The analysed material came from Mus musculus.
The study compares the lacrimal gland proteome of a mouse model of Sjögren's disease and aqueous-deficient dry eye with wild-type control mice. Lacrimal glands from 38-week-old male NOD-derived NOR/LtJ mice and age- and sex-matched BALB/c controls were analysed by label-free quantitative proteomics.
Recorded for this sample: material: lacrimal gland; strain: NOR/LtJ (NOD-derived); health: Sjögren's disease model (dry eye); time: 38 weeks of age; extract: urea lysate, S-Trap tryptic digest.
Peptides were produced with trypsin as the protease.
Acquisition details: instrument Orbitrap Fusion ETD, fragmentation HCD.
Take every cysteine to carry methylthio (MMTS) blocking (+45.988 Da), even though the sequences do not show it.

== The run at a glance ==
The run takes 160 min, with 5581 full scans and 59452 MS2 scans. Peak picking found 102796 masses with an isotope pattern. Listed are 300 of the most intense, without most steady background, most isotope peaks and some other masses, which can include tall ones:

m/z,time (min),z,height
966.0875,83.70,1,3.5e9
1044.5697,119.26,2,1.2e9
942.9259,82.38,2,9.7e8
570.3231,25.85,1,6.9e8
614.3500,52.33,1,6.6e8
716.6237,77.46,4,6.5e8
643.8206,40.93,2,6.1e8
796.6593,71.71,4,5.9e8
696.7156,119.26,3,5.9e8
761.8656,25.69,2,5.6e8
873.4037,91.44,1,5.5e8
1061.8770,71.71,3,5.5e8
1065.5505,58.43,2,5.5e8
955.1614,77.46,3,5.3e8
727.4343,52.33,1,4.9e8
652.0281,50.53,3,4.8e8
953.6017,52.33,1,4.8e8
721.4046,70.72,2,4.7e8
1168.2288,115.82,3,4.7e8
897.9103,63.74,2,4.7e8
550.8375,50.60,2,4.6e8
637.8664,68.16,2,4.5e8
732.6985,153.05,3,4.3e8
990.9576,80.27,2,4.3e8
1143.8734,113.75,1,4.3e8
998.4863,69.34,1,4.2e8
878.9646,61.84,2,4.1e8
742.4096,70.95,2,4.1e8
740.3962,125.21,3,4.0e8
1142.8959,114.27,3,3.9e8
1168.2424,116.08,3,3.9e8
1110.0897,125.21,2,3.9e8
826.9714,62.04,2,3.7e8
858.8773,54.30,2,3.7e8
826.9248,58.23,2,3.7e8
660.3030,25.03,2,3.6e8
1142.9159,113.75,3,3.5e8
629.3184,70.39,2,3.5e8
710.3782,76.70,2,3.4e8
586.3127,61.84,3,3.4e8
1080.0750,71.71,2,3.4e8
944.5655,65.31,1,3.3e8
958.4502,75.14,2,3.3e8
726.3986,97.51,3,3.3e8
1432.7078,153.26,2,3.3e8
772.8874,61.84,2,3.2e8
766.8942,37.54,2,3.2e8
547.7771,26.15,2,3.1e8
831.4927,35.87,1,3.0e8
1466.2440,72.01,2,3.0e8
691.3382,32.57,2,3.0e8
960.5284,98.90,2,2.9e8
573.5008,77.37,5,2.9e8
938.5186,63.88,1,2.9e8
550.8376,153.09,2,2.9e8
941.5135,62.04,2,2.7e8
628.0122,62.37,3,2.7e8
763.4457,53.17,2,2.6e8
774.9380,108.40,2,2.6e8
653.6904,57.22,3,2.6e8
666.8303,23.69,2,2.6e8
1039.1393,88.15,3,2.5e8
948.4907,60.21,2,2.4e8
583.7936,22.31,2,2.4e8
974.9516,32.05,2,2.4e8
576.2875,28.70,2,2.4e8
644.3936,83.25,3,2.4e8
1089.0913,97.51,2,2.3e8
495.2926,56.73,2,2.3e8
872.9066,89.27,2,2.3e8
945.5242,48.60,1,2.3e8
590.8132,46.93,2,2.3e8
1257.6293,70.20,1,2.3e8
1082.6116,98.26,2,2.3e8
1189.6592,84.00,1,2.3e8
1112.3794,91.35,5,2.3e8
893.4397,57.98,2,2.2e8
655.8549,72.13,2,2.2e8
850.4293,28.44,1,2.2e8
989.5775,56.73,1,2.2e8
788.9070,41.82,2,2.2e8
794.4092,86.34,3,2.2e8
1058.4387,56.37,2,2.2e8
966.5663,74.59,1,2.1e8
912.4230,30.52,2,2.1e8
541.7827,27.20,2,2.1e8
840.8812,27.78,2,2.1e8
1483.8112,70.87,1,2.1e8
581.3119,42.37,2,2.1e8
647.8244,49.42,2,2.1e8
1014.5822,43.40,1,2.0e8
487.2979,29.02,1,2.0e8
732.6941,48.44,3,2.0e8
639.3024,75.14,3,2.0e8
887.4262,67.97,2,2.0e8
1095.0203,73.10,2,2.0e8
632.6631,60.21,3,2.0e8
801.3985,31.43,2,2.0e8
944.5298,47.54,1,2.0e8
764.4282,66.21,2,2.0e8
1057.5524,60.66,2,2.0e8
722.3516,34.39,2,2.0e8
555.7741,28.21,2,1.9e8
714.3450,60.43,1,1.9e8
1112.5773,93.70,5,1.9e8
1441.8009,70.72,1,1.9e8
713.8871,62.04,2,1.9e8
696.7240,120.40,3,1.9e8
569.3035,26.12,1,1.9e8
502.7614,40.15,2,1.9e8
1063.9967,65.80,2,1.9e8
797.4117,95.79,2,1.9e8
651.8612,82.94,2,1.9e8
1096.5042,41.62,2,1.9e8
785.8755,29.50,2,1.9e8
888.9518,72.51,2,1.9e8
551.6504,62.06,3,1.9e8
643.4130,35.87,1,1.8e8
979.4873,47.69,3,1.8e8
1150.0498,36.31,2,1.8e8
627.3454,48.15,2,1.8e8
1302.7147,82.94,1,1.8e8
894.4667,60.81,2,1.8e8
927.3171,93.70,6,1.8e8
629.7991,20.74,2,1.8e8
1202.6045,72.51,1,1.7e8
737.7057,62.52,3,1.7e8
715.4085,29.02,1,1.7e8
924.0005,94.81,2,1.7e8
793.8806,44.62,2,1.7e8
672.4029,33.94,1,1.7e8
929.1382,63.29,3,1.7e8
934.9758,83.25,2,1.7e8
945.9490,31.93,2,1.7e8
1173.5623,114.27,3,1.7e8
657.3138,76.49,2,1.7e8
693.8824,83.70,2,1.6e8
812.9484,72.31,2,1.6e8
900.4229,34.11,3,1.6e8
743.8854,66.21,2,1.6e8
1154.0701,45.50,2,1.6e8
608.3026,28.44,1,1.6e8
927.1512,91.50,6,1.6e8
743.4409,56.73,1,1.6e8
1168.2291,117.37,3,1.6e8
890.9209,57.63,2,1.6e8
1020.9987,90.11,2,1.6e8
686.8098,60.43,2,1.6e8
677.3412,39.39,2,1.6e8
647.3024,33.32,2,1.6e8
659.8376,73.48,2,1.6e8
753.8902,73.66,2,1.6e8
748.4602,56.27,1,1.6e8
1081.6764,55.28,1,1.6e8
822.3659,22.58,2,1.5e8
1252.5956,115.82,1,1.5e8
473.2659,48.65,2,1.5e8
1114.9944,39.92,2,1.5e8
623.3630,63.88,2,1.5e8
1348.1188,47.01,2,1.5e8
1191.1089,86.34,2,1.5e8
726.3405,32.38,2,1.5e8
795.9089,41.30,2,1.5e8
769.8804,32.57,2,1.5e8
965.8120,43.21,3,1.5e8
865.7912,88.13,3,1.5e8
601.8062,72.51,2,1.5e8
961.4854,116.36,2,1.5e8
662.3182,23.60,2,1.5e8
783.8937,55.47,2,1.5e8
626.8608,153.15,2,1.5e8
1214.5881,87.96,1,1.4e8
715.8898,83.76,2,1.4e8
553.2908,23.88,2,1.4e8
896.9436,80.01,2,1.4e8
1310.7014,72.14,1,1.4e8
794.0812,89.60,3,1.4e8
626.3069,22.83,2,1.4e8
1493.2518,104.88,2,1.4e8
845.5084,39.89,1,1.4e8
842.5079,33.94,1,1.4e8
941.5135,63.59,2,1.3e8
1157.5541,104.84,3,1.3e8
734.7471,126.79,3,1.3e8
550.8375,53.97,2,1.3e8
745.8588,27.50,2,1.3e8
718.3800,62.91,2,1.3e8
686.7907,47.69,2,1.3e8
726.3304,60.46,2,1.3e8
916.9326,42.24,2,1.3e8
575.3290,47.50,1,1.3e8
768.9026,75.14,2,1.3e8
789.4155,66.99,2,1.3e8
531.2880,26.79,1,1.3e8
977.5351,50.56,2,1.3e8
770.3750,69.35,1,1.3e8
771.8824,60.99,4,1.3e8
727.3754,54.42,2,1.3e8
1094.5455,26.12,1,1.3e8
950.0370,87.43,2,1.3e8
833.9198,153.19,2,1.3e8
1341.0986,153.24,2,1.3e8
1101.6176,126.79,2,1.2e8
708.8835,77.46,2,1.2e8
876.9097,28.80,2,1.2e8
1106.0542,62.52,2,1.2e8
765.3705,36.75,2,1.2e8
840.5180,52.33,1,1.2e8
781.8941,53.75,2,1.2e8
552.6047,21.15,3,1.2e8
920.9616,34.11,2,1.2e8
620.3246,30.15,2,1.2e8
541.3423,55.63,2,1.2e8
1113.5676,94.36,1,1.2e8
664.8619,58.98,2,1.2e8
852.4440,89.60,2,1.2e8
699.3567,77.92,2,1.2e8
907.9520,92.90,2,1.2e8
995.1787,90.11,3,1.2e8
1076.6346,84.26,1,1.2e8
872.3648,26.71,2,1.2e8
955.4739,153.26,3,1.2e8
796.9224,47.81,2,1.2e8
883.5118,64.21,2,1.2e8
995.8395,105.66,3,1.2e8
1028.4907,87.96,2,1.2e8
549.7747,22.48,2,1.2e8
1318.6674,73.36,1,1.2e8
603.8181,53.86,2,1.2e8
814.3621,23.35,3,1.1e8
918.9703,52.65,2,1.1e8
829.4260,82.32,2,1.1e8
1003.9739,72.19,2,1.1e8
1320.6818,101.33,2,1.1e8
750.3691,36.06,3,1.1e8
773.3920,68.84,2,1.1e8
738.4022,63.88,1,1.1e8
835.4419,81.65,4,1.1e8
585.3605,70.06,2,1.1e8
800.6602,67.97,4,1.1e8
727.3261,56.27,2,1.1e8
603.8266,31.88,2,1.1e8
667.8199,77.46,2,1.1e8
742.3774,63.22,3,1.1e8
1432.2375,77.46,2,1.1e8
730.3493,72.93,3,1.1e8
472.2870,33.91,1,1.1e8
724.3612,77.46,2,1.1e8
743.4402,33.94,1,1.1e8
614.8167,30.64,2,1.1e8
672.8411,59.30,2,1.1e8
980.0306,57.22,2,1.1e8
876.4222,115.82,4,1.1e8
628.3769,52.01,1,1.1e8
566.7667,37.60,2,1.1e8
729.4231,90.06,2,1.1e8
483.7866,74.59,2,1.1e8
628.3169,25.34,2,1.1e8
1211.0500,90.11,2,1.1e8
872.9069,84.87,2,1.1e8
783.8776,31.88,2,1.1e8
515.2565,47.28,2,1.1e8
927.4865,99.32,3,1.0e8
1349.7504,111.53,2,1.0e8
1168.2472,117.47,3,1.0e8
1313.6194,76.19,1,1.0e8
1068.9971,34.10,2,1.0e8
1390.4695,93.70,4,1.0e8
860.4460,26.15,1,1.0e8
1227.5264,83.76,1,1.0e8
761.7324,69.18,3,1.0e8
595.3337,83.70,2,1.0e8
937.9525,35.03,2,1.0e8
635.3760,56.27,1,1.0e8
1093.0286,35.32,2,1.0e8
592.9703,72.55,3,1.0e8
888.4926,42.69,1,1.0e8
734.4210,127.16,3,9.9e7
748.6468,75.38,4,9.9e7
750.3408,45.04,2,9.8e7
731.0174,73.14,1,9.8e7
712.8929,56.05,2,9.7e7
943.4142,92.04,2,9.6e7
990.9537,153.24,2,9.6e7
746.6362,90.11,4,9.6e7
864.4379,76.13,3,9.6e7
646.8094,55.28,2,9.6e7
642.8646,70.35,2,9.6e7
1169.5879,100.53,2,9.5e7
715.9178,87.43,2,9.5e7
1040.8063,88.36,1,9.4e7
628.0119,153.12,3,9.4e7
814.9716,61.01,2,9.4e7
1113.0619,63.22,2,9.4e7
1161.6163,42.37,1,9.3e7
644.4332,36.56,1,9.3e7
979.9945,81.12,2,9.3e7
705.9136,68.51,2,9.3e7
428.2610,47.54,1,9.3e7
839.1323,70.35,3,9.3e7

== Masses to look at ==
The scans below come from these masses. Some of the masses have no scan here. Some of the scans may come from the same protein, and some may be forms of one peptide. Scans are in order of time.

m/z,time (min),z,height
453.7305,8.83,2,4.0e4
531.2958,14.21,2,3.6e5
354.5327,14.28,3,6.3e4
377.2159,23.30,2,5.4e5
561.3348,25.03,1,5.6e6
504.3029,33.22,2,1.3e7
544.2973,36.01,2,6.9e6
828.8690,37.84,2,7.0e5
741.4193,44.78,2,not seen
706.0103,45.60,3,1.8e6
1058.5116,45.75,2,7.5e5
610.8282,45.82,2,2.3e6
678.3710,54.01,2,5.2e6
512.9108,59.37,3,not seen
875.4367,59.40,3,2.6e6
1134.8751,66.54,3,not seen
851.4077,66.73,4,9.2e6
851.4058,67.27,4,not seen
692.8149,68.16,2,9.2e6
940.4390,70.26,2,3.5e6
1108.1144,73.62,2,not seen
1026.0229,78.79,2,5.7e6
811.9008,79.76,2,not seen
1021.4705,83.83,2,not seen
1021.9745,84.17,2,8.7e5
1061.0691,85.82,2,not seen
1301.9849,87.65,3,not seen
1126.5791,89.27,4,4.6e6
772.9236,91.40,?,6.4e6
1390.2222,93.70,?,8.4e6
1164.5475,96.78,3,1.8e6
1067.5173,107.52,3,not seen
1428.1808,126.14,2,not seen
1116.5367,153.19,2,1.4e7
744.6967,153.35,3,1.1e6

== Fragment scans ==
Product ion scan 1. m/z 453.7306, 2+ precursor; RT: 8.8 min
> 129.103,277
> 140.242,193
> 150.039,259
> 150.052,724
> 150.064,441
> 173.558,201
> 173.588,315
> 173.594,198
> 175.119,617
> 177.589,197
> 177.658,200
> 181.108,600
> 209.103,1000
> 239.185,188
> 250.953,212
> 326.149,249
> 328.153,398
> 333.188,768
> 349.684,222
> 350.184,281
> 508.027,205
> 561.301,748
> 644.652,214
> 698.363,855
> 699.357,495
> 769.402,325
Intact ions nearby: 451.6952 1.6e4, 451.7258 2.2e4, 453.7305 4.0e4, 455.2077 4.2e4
Interpretation: HAHLDTGR [very high]
From: Neutral alpha-glucosidase AB (Ganab, Q8BHN3)
Fragment annotation: y1 (175.119), a2 (181.108), b2 (209.103), b3-H2O (328.153), y3 (333.188), y6²⁺ (349.684), y5 (561.301), y6 (698.363), y7 (769.402)

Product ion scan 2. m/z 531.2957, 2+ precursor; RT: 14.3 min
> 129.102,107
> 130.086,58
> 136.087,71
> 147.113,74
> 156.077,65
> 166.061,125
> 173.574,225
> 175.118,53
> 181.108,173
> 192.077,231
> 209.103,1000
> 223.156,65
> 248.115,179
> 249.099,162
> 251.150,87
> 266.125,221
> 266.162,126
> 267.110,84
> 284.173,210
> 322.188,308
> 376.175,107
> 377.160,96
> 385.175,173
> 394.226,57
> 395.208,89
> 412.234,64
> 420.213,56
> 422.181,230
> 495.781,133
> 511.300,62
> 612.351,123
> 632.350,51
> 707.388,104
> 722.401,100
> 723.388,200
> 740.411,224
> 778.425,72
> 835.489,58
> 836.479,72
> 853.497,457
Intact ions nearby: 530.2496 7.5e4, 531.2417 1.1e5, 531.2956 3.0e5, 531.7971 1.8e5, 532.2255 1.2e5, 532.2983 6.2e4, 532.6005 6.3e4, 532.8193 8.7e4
Interpretation: AHIQTVQHK [very high]
From: Long-chain specific acyl-CoA dehydrogenase, mitochondrial (Acadl, P51174)
Fragment annotation: y1-H2O (129.102), y1-NH3 (130.086), y1 (147.113), a2 (181.108), b2 (209.103), int(HI-CO) (223.156), int(HI) (251.150), int(QH) (266.125), y2-H2O (266.162), y2 (284.173), b3 (322.188), y3-NH3 (395.208), y3 (412.234), y8²⁺ (495.781), y4 (511.300), y5 (612.351), b6-H2O (632.350), y6-H2O (722.401), y6-NH3 (723.388), y6 (740.411), b7 (778.425), y7-H2O (835.489), y7-NH3 (836.479), y7 (853.497)

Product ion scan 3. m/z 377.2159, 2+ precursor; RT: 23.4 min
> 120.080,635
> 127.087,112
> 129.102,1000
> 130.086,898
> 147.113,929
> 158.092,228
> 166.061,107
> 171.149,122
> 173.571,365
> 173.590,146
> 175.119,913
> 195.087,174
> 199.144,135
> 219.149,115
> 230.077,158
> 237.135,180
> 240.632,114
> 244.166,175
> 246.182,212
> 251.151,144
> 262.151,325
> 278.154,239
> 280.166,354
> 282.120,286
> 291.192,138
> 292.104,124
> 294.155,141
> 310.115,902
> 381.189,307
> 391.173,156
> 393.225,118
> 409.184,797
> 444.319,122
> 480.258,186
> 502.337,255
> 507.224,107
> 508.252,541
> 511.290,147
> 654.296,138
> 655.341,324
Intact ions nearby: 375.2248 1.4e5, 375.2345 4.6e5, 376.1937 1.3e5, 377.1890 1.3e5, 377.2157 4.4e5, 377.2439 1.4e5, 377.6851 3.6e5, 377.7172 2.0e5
Interpretation: VHGDVVK [very high]
From: Inositol 1,4,5-trisphosphate-gated calcium channel ITPR3 (Itpr3, P70227)
Fragment annotation: y1-H2O (129.102), y1-NH3 (130.086), y1 (147.113), b2 (237.135), y2 (246.182), b3 (294.155), int(HGD) (310.115), a4 (381.189), b4-H2O (391.173), b4 (409.184), a5 (480.258), b5 (508.252)

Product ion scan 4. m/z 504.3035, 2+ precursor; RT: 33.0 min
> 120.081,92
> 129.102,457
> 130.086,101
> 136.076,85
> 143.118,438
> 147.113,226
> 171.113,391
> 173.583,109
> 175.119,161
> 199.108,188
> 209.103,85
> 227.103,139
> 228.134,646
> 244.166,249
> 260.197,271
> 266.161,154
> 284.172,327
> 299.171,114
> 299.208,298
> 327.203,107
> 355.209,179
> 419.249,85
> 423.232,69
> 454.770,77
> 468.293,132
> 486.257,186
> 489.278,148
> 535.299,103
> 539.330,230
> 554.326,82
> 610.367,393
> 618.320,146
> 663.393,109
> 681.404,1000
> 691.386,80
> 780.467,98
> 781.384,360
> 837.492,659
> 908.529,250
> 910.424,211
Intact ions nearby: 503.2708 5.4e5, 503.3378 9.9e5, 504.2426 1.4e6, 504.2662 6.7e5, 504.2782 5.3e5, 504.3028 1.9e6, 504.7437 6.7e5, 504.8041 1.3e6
Interpretation: VAKQTPHVK [high] or VAKQTPVHK [very low]
From: Tyrosine-protein phosphatase non-receptor type 13 (Ptpn13, Q64512)
Fragment annotation (first sequence): y1-H2O (129.102), y1-NH3 (130.086), a2 (143.118), y1 (147.113), b2 (171.113), b3 (299.208), y7²⁺ (419.249), y8²⁺ (454.770), y6-H2O (691.386), y7 (837.492), y8 (908.529)

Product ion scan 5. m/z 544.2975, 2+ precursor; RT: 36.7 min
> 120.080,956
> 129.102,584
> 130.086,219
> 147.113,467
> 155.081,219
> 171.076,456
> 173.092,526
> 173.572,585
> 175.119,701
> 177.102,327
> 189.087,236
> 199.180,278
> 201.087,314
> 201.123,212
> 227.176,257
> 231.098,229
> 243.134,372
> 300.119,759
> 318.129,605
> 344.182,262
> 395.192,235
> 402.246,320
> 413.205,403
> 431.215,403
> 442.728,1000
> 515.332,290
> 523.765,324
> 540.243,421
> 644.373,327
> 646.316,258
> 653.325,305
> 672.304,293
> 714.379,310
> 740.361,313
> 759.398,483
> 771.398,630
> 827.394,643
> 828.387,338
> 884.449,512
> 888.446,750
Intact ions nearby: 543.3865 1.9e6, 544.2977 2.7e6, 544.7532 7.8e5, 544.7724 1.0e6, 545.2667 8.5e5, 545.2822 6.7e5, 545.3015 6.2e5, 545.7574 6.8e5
Interpretation: KATAAGQAQNK [low]
From: Rho guanine nucleotide exchange factor 10-like protein (Arhgef10l, A2AWP8), if the peptide is right
Fragment annotation: y1-H2O (129.102), y1-NH3 (130.086), y1 (147.113), y9 (888.446)

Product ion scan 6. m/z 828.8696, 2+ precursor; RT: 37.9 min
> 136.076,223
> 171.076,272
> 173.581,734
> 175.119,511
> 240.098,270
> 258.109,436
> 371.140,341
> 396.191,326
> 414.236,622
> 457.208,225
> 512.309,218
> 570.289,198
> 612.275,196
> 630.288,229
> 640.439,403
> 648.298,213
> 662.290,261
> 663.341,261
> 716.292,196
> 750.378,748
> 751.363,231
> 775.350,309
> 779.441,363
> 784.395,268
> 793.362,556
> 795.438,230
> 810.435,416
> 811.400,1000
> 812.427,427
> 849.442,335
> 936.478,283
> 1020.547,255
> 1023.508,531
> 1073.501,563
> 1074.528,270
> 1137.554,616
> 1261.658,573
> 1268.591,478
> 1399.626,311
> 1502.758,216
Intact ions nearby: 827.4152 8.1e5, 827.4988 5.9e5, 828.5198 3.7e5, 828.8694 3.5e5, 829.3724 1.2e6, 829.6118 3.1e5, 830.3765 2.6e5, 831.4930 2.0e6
Interpretation: EQMMNSSVSSGSGSLR [very high]
From: Disks large homolog 1 (Dlg1, Q811D0)
Fragment annotation: y1 (175.119), b2-H2O (240.098), b2 (258.109), b3-H2O (371.140), y7 (663.341), y8 (750.378), y9 (849.442), y10 (936.478), y11 (1023.508), y12 (1137.554), y13 (1268.591), y14 (1399.626)

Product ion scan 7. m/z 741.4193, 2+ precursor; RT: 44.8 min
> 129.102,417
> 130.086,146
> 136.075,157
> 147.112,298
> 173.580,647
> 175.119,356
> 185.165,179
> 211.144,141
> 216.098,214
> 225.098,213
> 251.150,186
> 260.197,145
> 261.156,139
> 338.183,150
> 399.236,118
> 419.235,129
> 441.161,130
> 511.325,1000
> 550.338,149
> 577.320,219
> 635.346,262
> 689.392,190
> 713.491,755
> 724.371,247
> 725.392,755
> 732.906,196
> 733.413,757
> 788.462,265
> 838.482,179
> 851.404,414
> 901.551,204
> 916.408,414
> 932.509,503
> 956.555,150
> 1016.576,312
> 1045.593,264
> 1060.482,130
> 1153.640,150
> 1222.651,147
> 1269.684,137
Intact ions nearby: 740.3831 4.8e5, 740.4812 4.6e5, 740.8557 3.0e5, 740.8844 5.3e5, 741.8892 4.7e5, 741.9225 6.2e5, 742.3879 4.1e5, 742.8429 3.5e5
Interpretation: LVSHLTSQLNELK [high]
From: Inositol 1,4,5-trisphosphate-gated calcium channel ITPR3 (Itpr3, P70227)
Fragment annotation: y1-H2O (129.102), y1-NH3 (130.086), y1 (147.112), a2 (185.165), y2 (260.197), int(SHL) (338.183), b5 (550.338), y11²⁺ (635.346), p-NH3²⁺ (732.906), y8 (932.509), y9 (1045.593), b11 (1222.651), y11 (1269.684)
Apparently also in the isolation window: SQIHDIVLVGGSTR [z=2] - y1 (175.119), b2 (216.098), y7 (689.392), y8 (788.462), y9 (901.551), y10 (1016.576), y11 (1153.640)

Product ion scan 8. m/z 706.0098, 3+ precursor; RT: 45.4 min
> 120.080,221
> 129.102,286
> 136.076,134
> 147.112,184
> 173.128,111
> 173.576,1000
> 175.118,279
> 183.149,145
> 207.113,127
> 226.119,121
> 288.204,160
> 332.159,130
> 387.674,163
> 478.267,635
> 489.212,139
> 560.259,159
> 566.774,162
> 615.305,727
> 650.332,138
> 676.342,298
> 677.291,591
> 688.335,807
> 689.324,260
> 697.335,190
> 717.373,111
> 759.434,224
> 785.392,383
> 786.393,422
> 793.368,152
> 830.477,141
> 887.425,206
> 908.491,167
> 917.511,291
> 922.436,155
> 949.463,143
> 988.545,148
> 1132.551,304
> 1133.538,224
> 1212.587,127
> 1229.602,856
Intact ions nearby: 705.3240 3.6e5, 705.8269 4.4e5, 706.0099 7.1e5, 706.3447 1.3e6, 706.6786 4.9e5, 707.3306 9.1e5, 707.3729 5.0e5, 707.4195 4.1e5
Interpretation: FDKDGNPLPPLETNTENSK [high]
From: BC005685 protein (BC005685, Q99J11)
Fragment annotation: imm(F) (120.080), y1-H2O (129.102), y1 (147.112), b7²⁺ (387.674), y5-H2O (560.259), y10²⁺ (566.774), y11²⁺ (615.305), b6 (677.291), y7 (793.368), b8 (887.425), y10 (1132.551), y11-NH3 (1212.587), y11 (1229.602)

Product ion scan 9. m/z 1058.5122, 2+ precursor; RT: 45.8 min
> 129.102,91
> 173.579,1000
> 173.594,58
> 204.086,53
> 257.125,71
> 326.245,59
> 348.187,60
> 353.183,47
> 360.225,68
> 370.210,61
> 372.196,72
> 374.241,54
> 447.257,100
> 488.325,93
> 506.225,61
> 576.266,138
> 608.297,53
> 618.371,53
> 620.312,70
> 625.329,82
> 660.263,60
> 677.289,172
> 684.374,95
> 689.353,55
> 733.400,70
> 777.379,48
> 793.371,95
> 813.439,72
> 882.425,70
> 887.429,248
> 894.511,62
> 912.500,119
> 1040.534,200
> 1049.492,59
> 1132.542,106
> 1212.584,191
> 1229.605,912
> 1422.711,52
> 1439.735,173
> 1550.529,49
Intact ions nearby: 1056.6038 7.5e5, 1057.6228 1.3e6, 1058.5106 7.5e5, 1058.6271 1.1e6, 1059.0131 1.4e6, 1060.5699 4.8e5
The same neutral mass as scan 8, in a different charge state and at about the same time. Shared peaks include scan 8's b6, b8, y7, y10 and y11.
Interpretation: FDKDGNPLPPLETNTENSK [high]
From: BC005685 protein (BC005685, Q99J11)
Fragment annotation: y1-H2O (129.102), y3 (348.187), b4 (506.225), b6-NH3 (660.263), b6 (677.289), y7 (793.371), b8 (887.429), p-H2O²⁺ (1049.492), y10 (1132.542), y11-NH3 (1212.584), y11 (1229.605), y13-NH3 (1422.711), y13 (1439.735)

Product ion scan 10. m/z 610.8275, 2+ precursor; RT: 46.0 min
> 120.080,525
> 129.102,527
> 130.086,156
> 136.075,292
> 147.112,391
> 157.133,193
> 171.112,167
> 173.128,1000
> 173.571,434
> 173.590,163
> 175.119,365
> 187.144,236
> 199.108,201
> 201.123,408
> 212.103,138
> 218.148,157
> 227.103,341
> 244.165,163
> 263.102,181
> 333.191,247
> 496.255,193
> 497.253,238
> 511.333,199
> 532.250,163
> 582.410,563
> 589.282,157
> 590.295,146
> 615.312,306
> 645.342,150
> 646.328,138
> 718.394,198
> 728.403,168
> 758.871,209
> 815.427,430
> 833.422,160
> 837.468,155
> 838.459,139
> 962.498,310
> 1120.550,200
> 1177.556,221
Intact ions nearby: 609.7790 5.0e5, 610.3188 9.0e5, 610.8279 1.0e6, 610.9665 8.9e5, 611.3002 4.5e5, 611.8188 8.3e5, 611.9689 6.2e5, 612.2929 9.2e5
Interpretation: unidentified

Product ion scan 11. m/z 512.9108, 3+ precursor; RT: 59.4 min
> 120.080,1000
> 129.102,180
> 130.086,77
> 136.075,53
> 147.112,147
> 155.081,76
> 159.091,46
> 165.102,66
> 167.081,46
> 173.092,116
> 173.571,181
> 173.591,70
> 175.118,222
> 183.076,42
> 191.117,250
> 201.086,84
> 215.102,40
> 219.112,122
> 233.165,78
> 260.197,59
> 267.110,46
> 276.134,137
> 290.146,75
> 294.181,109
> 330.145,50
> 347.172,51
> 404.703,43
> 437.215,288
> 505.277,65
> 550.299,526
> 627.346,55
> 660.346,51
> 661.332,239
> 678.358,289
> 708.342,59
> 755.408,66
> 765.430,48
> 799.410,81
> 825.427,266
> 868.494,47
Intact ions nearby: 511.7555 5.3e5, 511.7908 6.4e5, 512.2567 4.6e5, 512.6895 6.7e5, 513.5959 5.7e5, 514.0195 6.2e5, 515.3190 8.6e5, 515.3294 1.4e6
Interpretation: AFVDSCLQLHETK [high]
From: Long-chain specific acyl-CoA dehydrogenase, mitochondrial (Acadl, P51174)
Fragment annotation: imm(F) (120.080), y1-H2O (129.102), y1-NH3 (130.086), y1 (147.112), a2 (191.117), b2 (219.112), y5 (627.346), y6 (755.408), y7 (868.494)
Apparently also in the isolation window: EAFQLFDR [z=2] - y1 (175.118), b2 (201.086), y2 (290.146), y3 (437.215), y4 (550.299), y5 (678.358), y6 (825.427)

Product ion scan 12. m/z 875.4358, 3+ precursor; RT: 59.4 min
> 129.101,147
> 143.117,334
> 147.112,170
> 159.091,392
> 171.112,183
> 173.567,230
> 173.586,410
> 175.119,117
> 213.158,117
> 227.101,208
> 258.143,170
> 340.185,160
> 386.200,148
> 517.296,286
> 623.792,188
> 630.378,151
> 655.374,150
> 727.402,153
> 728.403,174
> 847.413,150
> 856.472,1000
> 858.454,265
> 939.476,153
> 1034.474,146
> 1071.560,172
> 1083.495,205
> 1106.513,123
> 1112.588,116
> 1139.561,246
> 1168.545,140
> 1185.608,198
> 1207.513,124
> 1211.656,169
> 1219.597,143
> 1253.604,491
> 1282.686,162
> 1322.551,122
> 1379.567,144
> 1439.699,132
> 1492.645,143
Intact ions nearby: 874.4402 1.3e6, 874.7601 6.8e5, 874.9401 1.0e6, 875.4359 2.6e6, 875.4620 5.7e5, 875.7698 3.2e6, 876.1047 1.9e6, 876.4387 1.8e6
Interpretation: AVTELGRPDAENWNSQPEILEQK [very high]
From: H-2 class II histocompatibility antigen, E-Q beta chain (P20040)
Fragment annotation: y1-H2O (129.101), a2 (143.117), y1 (147.112), imm(W) (159.091), b2 (171.112), int(PE) (227.101), y2-NH3 (258.143), int(PEI) (340.185), y3-H2O (386.200), y4 (517.296), y5 (630.378), b7 (727.402), y7 (856.472), b9 (939.476), y9 (1071.560), b11 (1139.561), y20-NH3²⁺ (1168.545), y10 (1185.608), b12 (1253.604)

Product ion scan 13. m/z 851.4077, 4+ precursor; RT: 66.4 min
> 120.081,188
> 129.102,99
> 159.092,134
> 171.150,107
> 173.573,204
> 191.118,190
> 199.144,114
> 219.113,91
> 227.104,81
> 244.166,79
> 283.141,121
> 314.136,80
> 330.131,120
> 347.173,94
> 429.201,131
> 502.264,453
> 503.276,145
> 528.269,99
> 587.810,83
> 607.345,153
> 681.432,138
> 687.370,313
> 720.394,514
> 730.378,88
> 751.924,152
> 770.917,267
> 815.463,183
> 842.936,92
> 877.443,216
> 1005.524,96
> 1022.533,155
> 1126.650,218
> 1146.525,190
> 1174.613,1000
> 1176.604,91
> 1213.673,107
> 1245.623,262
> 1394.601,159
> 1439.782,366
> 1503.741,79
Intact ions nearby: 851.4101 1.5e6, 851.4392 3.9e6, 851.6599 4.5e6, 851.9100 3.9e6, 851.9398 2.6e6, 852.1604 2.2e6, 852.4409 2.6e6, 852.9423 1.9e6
Interpretation: AFQFVETHGEVCPANWTPESPTIKPSPTASK [high]
From: Thioredoxin-dependent peroxide reductase, mitochondrial (Prdx3, P20108)
Fragment annotation: imm(F) (120.081), y1-H2O (129.102), imm(W) (159.092), a2 (191.118), b2 (219.113), int(PE) (227.104), int(PAN) (283.141), int(PES) (314.136), b3 (347.173), y12²⁺ (607.345), y7 (687.370), y14²⁺ (720.394), y15²⁺ (770.917), y8 (815.463), y11 (1126.650), b10 (1146.525), y12 (1213.673), b12 (1394.601), y14 (1439.782)
Apparently also in the isolation window: VVEEAPSIFLDPETR [z=2] - b2 (199.144), y4 (502.264), b5 (528.269), y6 (730.378), y7 (877.443), y10 (1174.613), y13 (1503.741)

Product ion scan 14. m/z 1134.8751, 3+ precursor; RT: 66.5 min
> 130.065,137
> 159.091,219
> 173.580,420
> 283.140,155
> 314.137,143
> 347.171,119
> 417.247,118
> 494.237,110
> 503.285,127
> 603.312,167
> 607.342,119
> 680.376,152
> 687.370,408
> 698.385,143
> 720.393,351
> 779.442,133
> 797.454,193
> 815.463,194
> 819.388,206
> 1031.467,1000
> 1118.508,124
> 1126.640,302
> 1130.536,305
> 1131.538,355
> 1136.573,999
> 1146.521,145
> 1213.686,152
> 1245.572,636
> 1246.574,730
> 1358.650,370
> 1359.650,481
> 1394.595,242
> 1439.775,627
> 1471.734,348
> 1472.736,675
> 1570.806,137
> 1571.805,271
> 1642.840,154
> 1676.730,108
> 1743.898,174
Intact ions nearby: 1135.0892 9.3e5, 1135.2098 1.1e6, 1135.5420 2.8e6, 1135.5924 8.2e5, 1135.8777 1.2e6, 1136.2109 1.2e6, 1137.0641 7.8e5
Same neutral mass as scan 13, at another charge and at about the same time. Shared peaks include that scan's b12, y7, y8, y11, y12, y12²⁺, y14 and y14²⁺.
Interpretation: AFQFVETHGEVCPANWTPESPTIKPSPTASK [high]
From: Thioredoxin-dependent peroxide reductase, mitochondrial (Prdx3, P20108)
Fragment annotation: imm(W) (159.091), int(PAN) (283.140), int(PES) (314.137), b3 (347.171), b4 (494.237), y5 (503.285), y12²⁺ (607.342), y7 (687.370), y14²⁺ (720.393), y8-H2O (797.454), y8 (815.463), y11 (1126.640), b10 (1146.521), y12 (1213.686), b11 (1245.572), b11 M+1 (1246.574), b24²⁺ (1358.650), b12 (1394.595), y14 (1439.775), b15 (1676.730)
Apparently also in the isolation window: LVGQGATAVLLDVPDSEGEAQAK [z=2] - y4 (417.247), y6 (603.312), b8 (698.385), y8 (819.388), y10 (1031.467), y11 (1130.536), y14 (1471.734), y15 (1570.806)

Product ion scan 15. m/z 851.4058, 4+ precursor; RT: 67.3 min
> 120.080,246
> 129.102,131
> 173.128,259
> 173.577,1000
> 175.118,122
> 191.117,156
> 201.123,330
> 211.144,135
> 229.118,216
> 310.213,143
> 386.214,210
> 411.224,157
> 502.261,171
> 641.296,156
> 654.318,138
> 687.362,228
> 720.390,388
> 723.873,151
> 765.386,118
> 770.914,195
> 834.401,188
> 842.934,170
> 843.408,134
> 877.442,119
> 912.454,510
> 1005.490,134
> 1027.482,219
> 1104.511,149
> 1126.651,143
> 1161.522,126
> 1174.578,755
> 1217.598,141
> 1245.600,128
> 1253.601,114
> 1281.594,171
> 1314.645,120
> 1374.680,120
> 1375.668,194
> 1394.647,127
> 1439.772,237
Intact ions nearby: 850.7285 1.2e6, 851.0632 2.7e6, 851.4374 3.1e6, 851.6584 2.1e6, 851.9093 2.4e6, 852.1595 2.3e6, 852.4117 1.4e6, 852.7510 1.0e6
Same precursor as scan 13. The peaks in common include scan 13's y7, y11, y14, y14²⁺ and y15²⁺.
Interpretation: AFQFVETHGEVCPANWTPESPTIKPSPTASK [low]
From: Thioredoxin-dependent peroxide reductase, mitochondrial (Prdx3, P20108), if the peptide is right
Fragment annotation: imm(F) (120.080), y1-H2O (129.102), a2 (191.117), y7 (687.362), y14²⁺ (720.390), y15²⁺ (770.914), y17-NH3²⁺ (912.454), y11 (1126.651), a11 (1217.598), b11 (1245.600), y24-H2O²⁺ (1281.594), y14 (1439.772)

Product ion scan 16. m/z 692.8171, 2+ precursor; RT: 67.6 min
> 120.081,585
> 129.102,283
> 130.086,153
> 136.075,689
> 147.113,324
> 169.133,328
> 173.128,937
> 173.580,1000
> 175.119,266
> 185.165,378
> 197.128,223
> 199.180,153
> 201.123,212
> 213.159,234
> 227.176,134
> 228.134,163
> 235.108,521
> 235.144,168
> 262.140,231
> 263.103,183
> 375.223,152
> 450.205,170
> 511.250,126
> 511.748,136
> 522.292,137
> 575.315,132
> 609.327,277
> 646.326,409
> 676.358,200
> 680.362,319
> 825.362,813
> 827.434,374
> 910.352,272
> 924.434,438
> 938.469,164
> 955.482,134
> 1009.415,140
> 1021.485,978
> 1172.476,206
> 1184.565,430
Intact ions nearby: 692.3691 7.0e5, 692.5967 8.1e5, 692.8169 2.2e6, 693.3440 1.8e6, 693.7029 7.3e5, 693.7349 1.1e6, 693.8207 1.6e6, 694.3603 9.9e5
Interpretation: LVYVCDPVMGDK [very high]
From: Pyridoxal kinase (Pdxk, Q8K183)
Fragment annotation: y1-H2O (129.102), y1-NH3 (130.086), imm(Y) (136.075), y1 (147.113), a2 (185.165), b2 (213.159), y2 (262.140), y4 (450.205), y6 (646.326), y8 (910.352), y9 (1009.415), y10 (1172.476)

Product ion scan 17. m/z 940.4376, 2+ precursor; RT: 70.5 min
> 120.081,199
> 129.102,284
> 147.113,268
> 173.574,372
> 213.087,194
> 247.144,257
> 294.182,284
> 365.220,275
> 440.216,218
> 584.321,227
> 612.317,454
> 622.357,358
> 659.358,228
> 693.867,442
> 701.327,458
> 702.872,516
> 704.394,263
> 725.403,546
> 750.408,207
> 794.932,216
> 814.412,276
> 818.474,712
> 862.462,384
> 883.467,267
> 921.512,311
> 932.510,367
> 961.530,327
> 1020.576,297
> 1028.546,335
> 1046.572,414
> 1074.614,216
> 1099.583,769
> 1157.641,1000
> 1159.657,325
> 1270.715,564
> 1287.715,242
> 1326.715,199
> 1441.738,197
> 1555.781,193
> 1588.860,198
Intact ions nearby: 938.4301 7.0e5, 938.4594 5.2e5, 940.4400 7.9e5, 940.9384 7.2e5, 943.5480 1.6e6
Interpretation: GDCDGVQINNPVTFQVK [high]
From: Integrin beta-2 (Itgb2, P11835)
Fragment annotation: imm(F) (120.081), y1-H2O (129.102), y1 (147.113), y5 (622.357), y6-NH3 (704.394), y7 (818.474), y8 (932.510), y9-H2O (1028.546), y9 (1046.572), y10 (1159.657), y11 (1287.715)

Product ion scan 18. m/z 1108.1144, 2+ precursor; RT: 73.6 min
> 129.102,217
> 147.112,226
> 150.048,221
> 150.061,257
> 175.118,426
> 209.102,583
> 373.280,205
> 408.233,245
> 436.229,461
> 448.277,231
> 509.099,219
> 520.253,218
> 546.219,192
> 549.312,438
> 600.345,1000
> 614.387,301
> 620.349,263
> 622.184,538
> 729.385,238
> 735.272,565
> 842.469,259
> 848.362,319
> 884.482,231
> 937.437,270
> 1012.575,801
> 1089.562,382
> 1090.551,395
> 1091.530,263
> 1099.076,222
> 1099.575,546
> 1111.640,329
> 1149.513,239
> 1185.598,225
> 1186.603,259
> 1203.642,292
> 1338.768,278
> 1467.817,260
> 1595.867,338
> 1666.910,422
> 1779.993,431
Interpretation: HAAGVLAQENLVGLLEPINTR [very high]
From: Putative hydroxypyruvate isomerase (Hyi, Q8R1F5)
Fragment annotation: y1 (175.118), b2 (209.102), a5 (408.233), b5 (436.229), b6 (549.312), y5 (600.345), b7 (620.349), y6 (729.385), y7 (842.469), y9 (1012.575), y10 (1111.640), b12 (1203.642), y12 (1338.768), y13 (1467.817), y14 (1595.867), y15 (1666.910), y16 (1779.993)

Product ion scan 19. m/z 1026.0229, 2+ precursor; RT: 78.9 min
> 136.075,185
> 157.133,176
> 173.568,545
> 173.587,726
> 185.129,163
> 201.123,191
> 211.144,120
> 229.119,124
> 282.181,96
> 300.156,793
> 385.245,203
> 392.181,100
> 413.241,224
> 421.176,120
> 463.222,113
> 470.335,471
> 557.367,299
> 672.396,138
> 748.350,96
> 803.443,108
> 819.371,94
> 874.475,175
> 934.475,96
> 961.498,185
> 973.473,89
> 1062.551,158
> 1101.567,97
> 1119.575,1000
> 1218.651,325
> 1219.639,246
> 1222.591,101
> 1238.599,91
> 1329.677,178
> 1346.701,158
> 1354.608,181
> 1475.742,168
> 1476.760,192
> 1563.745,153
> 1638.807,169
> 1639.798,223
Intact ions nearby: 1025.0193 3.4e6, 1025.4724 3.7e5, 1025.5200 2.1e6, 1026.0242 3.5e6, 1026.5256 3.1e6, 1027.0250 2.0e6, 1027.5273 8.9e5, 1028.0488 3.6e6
Interpretation: AIDIYEQVGTSAMDSPLLK [very high]
From: Alpha-soluble NSF attachment protein (Napa, Q9DB05)
Fragment annotation: imm(Y) (136.075), a2 (157.133), b2 (185.129), int(ID-CO) (201.123), int(PL) (211.144), int(ID) (229.119), b3 (300.156), a4 (385.245), int(DIY) (392.181), b4 (413.241), int(YEQ) (421.176), y4 (470.335), y5 (557.367), y6 (672.396), y8 (874.475), y9 (961.498), y10 (1062.551), y11-H2O (1101.567), y11 (1119.575), y12 (1218.651), y13-NH3 (1329.677), y13 (1346.701), y14 (1475.742), y15 (1638.807), y15 M+1 (1639.798)

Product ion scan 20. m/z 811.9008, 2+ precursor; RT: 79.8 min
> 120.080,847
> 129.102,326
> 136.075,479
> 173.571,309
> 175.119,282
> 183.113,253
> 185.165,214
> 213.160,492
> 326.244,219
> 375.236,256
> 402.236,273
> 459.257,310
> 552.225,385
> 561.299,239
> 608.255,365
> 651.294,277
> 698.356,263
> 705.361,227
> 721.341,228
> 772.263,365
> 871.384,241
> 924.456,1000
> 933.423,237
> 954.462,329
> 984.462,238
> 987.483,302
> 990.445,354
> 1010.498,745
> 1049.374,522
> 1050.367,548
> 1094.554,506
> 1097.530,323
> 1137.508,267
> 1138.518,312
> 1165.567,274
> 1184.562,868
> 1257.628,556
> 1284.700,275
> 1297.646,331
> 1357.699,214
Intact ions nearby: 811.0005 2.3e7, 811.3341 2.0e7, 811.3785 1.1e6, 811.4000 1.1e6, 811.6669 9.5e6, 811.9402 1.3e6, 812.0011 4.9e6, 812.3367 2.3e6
Interpretation: EHVYGIPEHADSLR [high] or HEVYGIPEHADSLR [very low]
From: Neutral alpha-glucosidase AB (Ganab, Q8BHN3)
Fragment annotation (first sequence): imm(Y) (136.075), y1 (175.119), y3 (375.236), y5 (561.299), y6 (698.356), y8 (924.456), y10 (1094.554), y11 (1257.628)
Apparently also in the isolation window: DMHGDSEYNIMFGPDICGPGTK [z=3] - y4 (402.236), y5 (459.257), y6 (608.255), y7 (721.341), b7 (772.263), y9 (933.423), y10 (990.445), y11 (1137.508)

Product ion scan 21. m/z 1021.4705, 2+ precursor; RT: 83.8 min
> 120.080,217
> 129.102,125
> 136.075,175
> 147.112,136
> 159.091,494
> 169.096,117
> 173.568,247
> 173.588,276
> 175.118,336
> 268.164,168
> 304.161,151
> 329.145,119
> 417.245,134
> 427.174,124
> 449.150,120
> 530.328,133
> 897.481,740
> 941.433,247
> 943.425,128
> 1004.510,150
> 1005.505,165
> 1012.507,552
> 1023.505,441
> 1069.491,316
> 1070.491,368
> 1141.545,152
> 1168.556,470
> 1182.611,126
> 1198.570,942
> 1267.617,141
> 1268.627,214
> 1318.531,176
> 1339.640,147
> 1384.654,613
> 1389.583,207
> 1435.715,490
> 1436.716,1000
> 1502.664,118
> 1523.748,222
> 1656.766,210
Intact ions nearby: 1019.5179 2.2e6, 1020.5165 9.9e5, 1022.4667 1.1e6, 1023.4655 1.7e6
Interpretation: ACLDASPAVVQGMAYAAAMR [high]
From: BC005685 protein (BC005685, Q99J11)
Fragment annotation: imm(Y) (136.075), y1 (175.118), int(PAV) (268.164), b4 (449.150), y9 (941.433), y10 (1069.491), y10 M+1 (1070.491), y11 (1168.556), y12 (1267.617), y12 M+1 (1268.627), y14 (1435.715)

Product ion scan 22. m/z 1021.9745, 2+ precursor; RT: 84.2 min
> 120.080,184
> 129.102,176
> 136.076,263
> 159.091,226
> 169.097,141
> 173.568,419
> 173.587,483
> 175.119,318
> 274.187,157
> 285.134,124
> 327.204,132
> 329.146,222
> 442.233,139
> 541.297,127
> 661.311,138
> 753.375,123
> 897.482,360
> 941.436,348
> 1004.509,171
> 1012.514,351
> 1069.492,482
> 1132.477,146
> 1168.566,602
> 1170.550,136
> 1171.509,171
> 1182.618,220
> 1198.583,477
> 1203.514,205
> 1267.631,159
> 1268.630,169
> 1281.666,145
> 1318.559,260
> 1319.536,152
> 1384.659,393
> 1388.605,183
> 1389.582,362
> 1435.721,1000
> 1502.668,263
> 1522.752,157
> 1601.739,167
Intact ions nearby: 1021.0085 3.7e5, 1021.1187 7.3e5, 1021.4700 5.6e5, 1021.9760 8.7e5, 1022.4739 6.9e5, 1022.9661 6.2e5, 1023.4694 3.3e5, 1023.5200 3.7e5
Interpretation: ACLDASPAVVQGMAYAAAMR picked at isotope +1 [high]
From: BC005685 protein (BC005685, Q99J11)
Fragment annotation: imm(Y) (136.076), y1 (175.119), int(VVQ) (327.204), y7 (753.375), y9 (941.436), y10 (1069.492), y11 (1168.566), y12 (1267.631), y12 M+1 (1268.630), y14 (1435.721), y15 (1522.752)

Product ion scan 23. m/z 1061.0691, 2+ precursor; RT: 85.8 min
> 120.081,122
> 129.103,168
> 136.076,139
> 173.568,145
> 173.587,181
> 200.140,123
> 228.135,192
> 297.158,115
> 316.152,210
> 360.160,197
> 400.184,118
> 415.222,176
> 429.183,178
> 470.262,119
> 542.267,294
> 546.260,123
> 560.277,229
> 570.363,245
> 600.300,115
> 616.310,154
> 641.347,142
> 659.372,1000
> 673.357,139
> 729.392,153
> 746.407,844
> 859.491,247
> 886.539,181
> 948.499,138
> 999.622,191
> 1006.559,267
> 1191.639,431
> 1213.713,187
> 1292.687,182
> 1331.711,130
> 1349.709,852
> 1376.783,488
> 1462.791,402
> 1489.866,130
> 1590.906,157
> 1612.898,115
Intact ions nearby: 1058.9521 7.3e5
Interpretation: VSLDMLLGTGQFLSPSSQIK [very high]
From: BC005685 protein (BC005685, Q99J11)
Fragment annotation: imm(F) (120.081), y1-H2O (129.103), int(SLD) (316.152), int(LDM) (360.160), int(PSSQ) (400.184), b4 (415.222), b5 (546.260), y6 (659.372), y7 (746.407), y8 (859.491), y9 (1006.559), y11 (1191.639), y12 (1292.687), y13 (1349.709), y14 (1462.791)

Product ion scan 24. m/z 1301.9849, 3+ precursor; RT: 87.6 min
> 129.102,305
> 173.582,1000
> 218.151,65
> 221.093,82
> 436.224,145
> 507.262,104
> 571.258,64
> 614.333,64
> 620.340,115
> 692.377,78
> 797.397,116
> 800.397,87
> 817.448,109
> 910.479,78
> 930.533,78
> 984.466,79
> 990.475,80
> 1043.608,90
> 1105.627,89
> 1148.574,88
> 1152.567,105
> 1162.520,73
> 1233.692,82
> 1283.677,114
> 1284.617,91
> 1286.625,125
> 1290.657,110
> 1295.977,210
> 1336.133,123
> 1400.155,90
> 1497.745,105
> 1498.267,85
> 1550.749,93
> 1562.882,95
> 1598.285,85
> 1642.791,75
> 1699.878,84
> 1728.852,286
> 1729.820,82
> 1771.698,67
Interpretation: YGVKPHDIFEANDLFENTN(deam)HTQVQSTLLALASMAK [very low] or YGVKPHDIFEANDLFEN(deam)TNHTQVQSTLLALASMAK [very low] or YGVKPHDIFEANDLFENTNHTQ(deam)VQSTLLALASMAK [very low] or YGVKPHDIFEAN(deam)DLFENTNHTQVQSTLLALASMAK [very low]
From: Calponin-1 (Cnn1, Q08091)
Fragment annotation (first sequence): y1-H2O (129.102), y2 (218.151), b2 (221.093), y4 (436.224), y5 (507.262), y6 (620.340), b7 (797.397), b14²⁺ (800.397), b8 (910.479), y11 (1105.627), y12 (1233.692), p-H2O³⁺ (1295.977), b23²⁺ (1336.133), b24²⁺ (1400.155), y27²⁺ (1497.745), b27²⁺ (1550.749), b28-H2O²⁺ (1598.285), b29²⁺ (1642.791), y31²⁺ (1728.852), b15-NH3 (1729.820)

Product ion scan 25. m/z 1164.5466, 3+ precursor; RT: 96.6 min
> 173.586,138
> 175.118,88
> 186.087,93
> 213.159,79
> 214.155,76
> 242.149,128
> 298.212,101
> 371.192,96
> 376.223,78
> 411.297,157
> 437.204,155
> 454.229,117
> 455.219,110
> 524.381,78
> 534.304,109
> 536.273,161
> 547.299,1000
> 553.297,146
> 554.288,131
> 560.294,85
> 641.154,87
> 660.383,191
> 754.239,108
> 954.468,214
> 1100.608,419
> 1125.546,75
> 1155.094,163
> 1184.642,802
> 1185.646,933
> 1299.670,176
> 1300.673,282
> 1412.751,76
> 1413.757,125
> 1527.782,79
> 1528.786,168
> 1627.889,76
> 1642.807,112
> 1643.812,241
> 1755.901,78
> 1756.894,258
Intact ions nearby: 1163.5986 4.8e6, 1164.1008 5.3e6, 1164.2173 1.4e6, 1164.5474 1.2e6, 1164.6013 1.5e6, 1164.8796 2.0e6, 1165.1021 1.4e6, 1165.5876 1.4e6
Interpretation: LVYVCDPVMGDKWN(deam)GEGSMYVPQDLLPVYR picked at isotope +1 [low]
From: Pyridoxal kinase (Pdxk, Q8K183), if the peptide is right
Fragment annotation: y1 (175.118), b2 (213.159), b3 (376.223), y4 (534.304), y9 (1100.608)

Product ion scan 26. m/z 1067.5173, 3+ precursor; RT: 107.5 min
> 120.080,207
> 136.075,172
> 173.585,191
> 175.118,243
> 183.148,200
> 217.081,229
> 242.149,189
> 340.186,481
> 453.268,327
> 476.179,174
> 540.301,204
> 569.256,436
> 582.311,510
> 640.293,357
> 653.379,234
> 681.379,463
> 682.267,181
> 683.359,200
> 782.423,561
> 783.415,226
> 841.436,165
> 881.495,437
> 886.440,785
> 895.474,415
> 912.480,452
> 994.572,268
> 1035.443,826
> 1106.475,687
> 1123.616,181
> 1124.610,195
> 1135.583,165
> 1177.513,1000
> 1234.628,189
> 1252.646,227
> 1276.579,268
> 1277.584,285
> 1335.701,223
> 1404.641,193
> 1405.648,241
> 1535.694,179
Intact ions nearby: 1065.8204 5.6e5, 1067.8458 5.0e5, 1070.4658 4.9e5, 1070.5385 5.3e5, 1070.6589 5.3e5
Interpretation: QLISGNLDAPEGGLDAIMQVAACPEEIGWR picked at isotope +1 [high]
From: Integrin beta-2 (Itgb2, P11835)
Fragment annotation: y1 (175.118), b2 (242.149), int(PEGGLD) (569.256), b8 (841.436), y7 (886.440), b9 (912.480), y8 (1035.443), y9 (1106.475), y10 (1177.513), y11 (1276.579), y11 M+1 (1277.584), y12 (1404.641), y12 M+1 (1405.648), y13 (1535.694)

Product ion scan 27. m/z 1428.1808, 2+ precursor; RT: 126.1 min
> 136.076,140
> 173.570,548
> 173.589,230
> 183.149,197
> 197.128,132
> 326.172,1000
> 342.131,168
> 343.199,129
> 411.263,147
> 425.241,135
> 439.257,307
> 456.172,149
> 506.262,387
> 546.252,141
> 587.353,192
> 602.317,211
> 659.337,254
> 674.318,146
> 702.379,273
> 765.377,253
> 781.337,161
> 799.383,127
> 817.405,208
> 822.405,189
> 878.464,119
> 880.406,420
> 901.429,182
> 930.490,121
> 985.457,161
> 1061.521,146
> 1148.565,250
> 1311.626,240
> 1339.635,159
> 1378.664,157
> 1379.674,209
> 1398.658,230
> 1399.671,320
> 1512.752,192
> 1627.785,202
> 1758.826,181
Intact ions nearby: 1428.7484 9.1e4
Interpretation: GYPIDLYYLMDLSYSMLDDLNNVK [very high]
From: Integrin beta-2 (Itgb2, P11835)
Fragment annotation: imm(Y) (136.076), int(PID) (326.172), y3-NH3 (343.199), int(PIDL) (439.257), b5 (546.252), y5 (587.353), int(PIDLY) (602.317), b6 (659.337), y6 (702.379), y7 (817.405), b7 (822.405), y8 (930.490), b8 (985.457), y9 (1061.521), y10 (1148.565), y11 (1311.626), y12 (1398.658), y23²⁺ (1399.671)

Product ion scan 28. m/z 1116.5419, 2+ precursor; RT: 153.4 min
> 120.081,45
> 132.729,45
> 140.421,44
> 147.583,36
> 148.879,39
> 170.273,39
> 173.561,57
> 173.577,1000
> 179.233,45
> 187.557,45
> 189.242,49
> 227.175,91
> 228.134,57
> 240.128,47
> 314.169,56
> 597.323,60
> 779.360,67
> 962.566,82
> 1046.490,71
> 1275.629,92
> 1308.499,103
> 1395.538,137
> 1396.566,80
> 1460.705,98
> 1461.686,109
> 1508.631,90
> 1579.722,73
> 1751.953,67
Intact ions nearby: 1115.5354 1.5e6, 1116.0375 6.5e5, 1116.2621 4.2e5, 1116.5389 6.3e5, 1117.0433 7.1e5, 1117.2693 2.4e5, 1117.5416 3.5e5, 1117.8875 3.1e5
Interpretation: LLIAELAISACEFMFEETR [low]
From: Long-chain specific acyl-CoA dehydrogenase, mitochondrial (Acadl, P51174), if the peptide is right
Fragment annotation: imm(F) (120.081), b2 (227.175), y10 (1308.499), y11 (1395.538), y12 (1508.631)

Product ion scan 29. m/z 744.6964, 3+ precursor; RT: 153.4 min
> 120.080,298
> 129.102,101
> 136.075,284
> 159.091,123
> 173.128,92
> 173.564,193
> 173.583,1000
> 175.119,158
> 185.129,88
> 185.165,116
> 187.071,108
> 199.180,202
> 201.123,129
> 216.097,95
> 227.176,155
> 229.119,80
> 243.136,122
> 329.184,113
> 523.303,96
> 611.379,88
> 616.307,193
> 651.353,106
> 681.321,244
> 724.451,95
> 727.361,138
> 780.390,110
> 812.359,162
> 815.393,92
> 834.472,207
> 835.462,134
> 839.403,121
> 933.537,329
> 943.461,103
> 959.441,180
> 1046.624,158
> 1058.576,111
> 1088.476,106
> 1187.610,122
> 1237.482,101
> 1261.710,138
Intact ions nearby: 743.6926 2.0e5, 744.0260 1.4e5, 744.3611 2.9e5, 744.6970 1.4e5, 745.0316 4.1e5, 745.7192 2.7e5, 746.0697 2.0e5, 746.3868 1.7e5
Interpretation: LLIAELAISACEFMFEETR [high]
From: Long-chain specific acyl-CoA dehydrogenase, mitochondrial (Acadl, P51174)
Fragment annotation: imm(F) (120.080), y1 (175.119), a2 (199.180), b2 (227.176), y5 (681.321), b7 (724.451), y6 (812.359), y7 (959.441), y8 (1088.476), y9 (1237.482)

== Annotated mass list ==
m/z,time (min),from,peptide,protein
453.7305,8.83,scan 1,HAHLDTGR,Ganab
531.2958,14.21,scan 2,AHIQTVQHK,Acadl
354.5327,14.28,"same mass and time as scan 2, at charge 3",AHIQTVQHK,Acadl
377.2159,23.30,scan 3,VHGDVVK,Itpr3
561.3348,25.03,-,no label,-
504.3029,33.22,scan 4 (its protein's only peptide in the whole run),VAKQTPHVK,Ptpn13 (rests on one peptide)
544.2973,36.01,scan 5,KATAAGQAQNK (uncertain),"Arhgef10l, if the peptide is right"
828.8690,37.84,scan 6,EQMMNSSVSSGSGSLR,Dlg1
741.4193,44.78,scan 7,LVSHLTSQLNELK,Itpr3
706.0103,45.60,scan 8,FDKDGNPLPPLETNTENSK,BC005685 protein (Q99J11)
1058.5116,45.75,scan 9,FDKDGNPLPPLETNTENSK,BC005685 protein (Q99J11)
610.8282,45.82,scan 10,no label,-
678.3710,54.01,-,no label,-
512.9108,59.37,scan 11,AFVDSCLQLHETK,Acadl
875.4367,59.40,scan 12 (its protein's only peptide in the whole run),AVTELGRPDAENWNSQPEILEQK,"H-2 class II histocompatibility antigen, E-Q beta chain (P20040) (rests on one peptide)"
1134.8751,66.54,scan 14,AFQFVETHGEVCPANWTPESPTIKPSPTASK,Prdx3
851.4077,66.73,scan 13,AFQFVETHGEVCPANWTPESPTIKPSPTASK,Prdx3
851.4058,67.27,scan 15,AFQFVETHGEVCPANWTPESPTIKPSPTASK (uncertain),"Prdx3, if the peptide is right"
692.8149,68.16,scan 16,LVYVCDPVMGDK,Pdxk
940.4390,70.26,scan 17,GDCDGVQINNPVTFQVK,Itgb2
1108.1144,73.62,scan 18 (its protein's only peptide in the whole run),HAAGVLAQENLVGLLEPINTR,Hyi (rests on one peptide)
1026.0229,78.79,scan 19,AIDIYEQVGTSAMDSPLLK,Napa
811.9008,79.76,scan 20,EHVYGIPEHADSLR,Ganab
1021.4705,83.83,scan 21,ACLDASPAVVQGMAYAAAMR,BC005685 protein (Q99J11)
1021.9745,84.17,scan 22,ACLDASPAVVQGMAYAAAMR picked at isotope +1,BC005685 protein (Q99J11)
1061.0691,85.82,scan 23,VSLDMLLGTGQFLSPSSQIK,BC005685 protein (Q99J11)
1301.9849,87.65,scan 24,YGVKPHDIFEANDLFENTN(deam)HTQVQSTLLALASMAK (site uncertain),Cnn1
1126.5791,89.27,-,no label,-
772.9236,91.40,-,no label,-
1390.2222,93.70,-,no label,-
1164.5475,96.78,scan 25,LVYVCDPVMGDKWN(deam)GEGSMYVPQDLLPVYR picked at isotope +1 (uncertain),"Pdxk, if the peptide is right"
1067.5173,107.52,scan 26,QLISGNLDAPEGGLDAIMQVAACPEEIGWR picked at isotope +1,Itgb2
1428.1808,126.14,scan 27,GYPIDLYYLMDLSYSMLDDLNNVK,Itgb2
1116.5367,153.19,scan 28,LLIAELAISACEFMFEETR (uncertain),"Acadl, if the peptide is right"
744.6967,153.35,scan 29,LLIAELAISACEFMFEETR,Acadl

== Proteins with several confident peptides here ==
- Scans 1 and 20: 2 peptides of Neutral alpha-glucosidase AB (Ganab, Q8BHN3). These scans cover residues 254-267 and 676-683 of its 944 residues.
- Scans 2, 11 and 29: 3 peptides of Long-chain specific acyl-CoA dehydrogenase, mitochondrial (Acadl, P51174). These scans cover residues 293-311, 325-333 and 346-358 of its 430 residues. Scan 28 may belong here too.
- Scans 3 and 7: 2 peptides of Inositol 1,4,5-trisphosphate-gated calcium channel ITPR3 (Itpr3, P70227). These scans cover residues 111-117 and 2634-2646 of its 2670 residues.
- Scans 8, 9, 21, 22 and 23: 3 peptides of BC005685 protein (BC005685, Q99J11). These scans cover residues 179-198, 295-314 and 384-402 of its 404 residues.
- Scans 17, 26 and 27: 3 peptides of Integrin beta-2 (Itgb2, P11835). These scans cover residues 125-148, 225-254 and 399-415 of its 771 residues.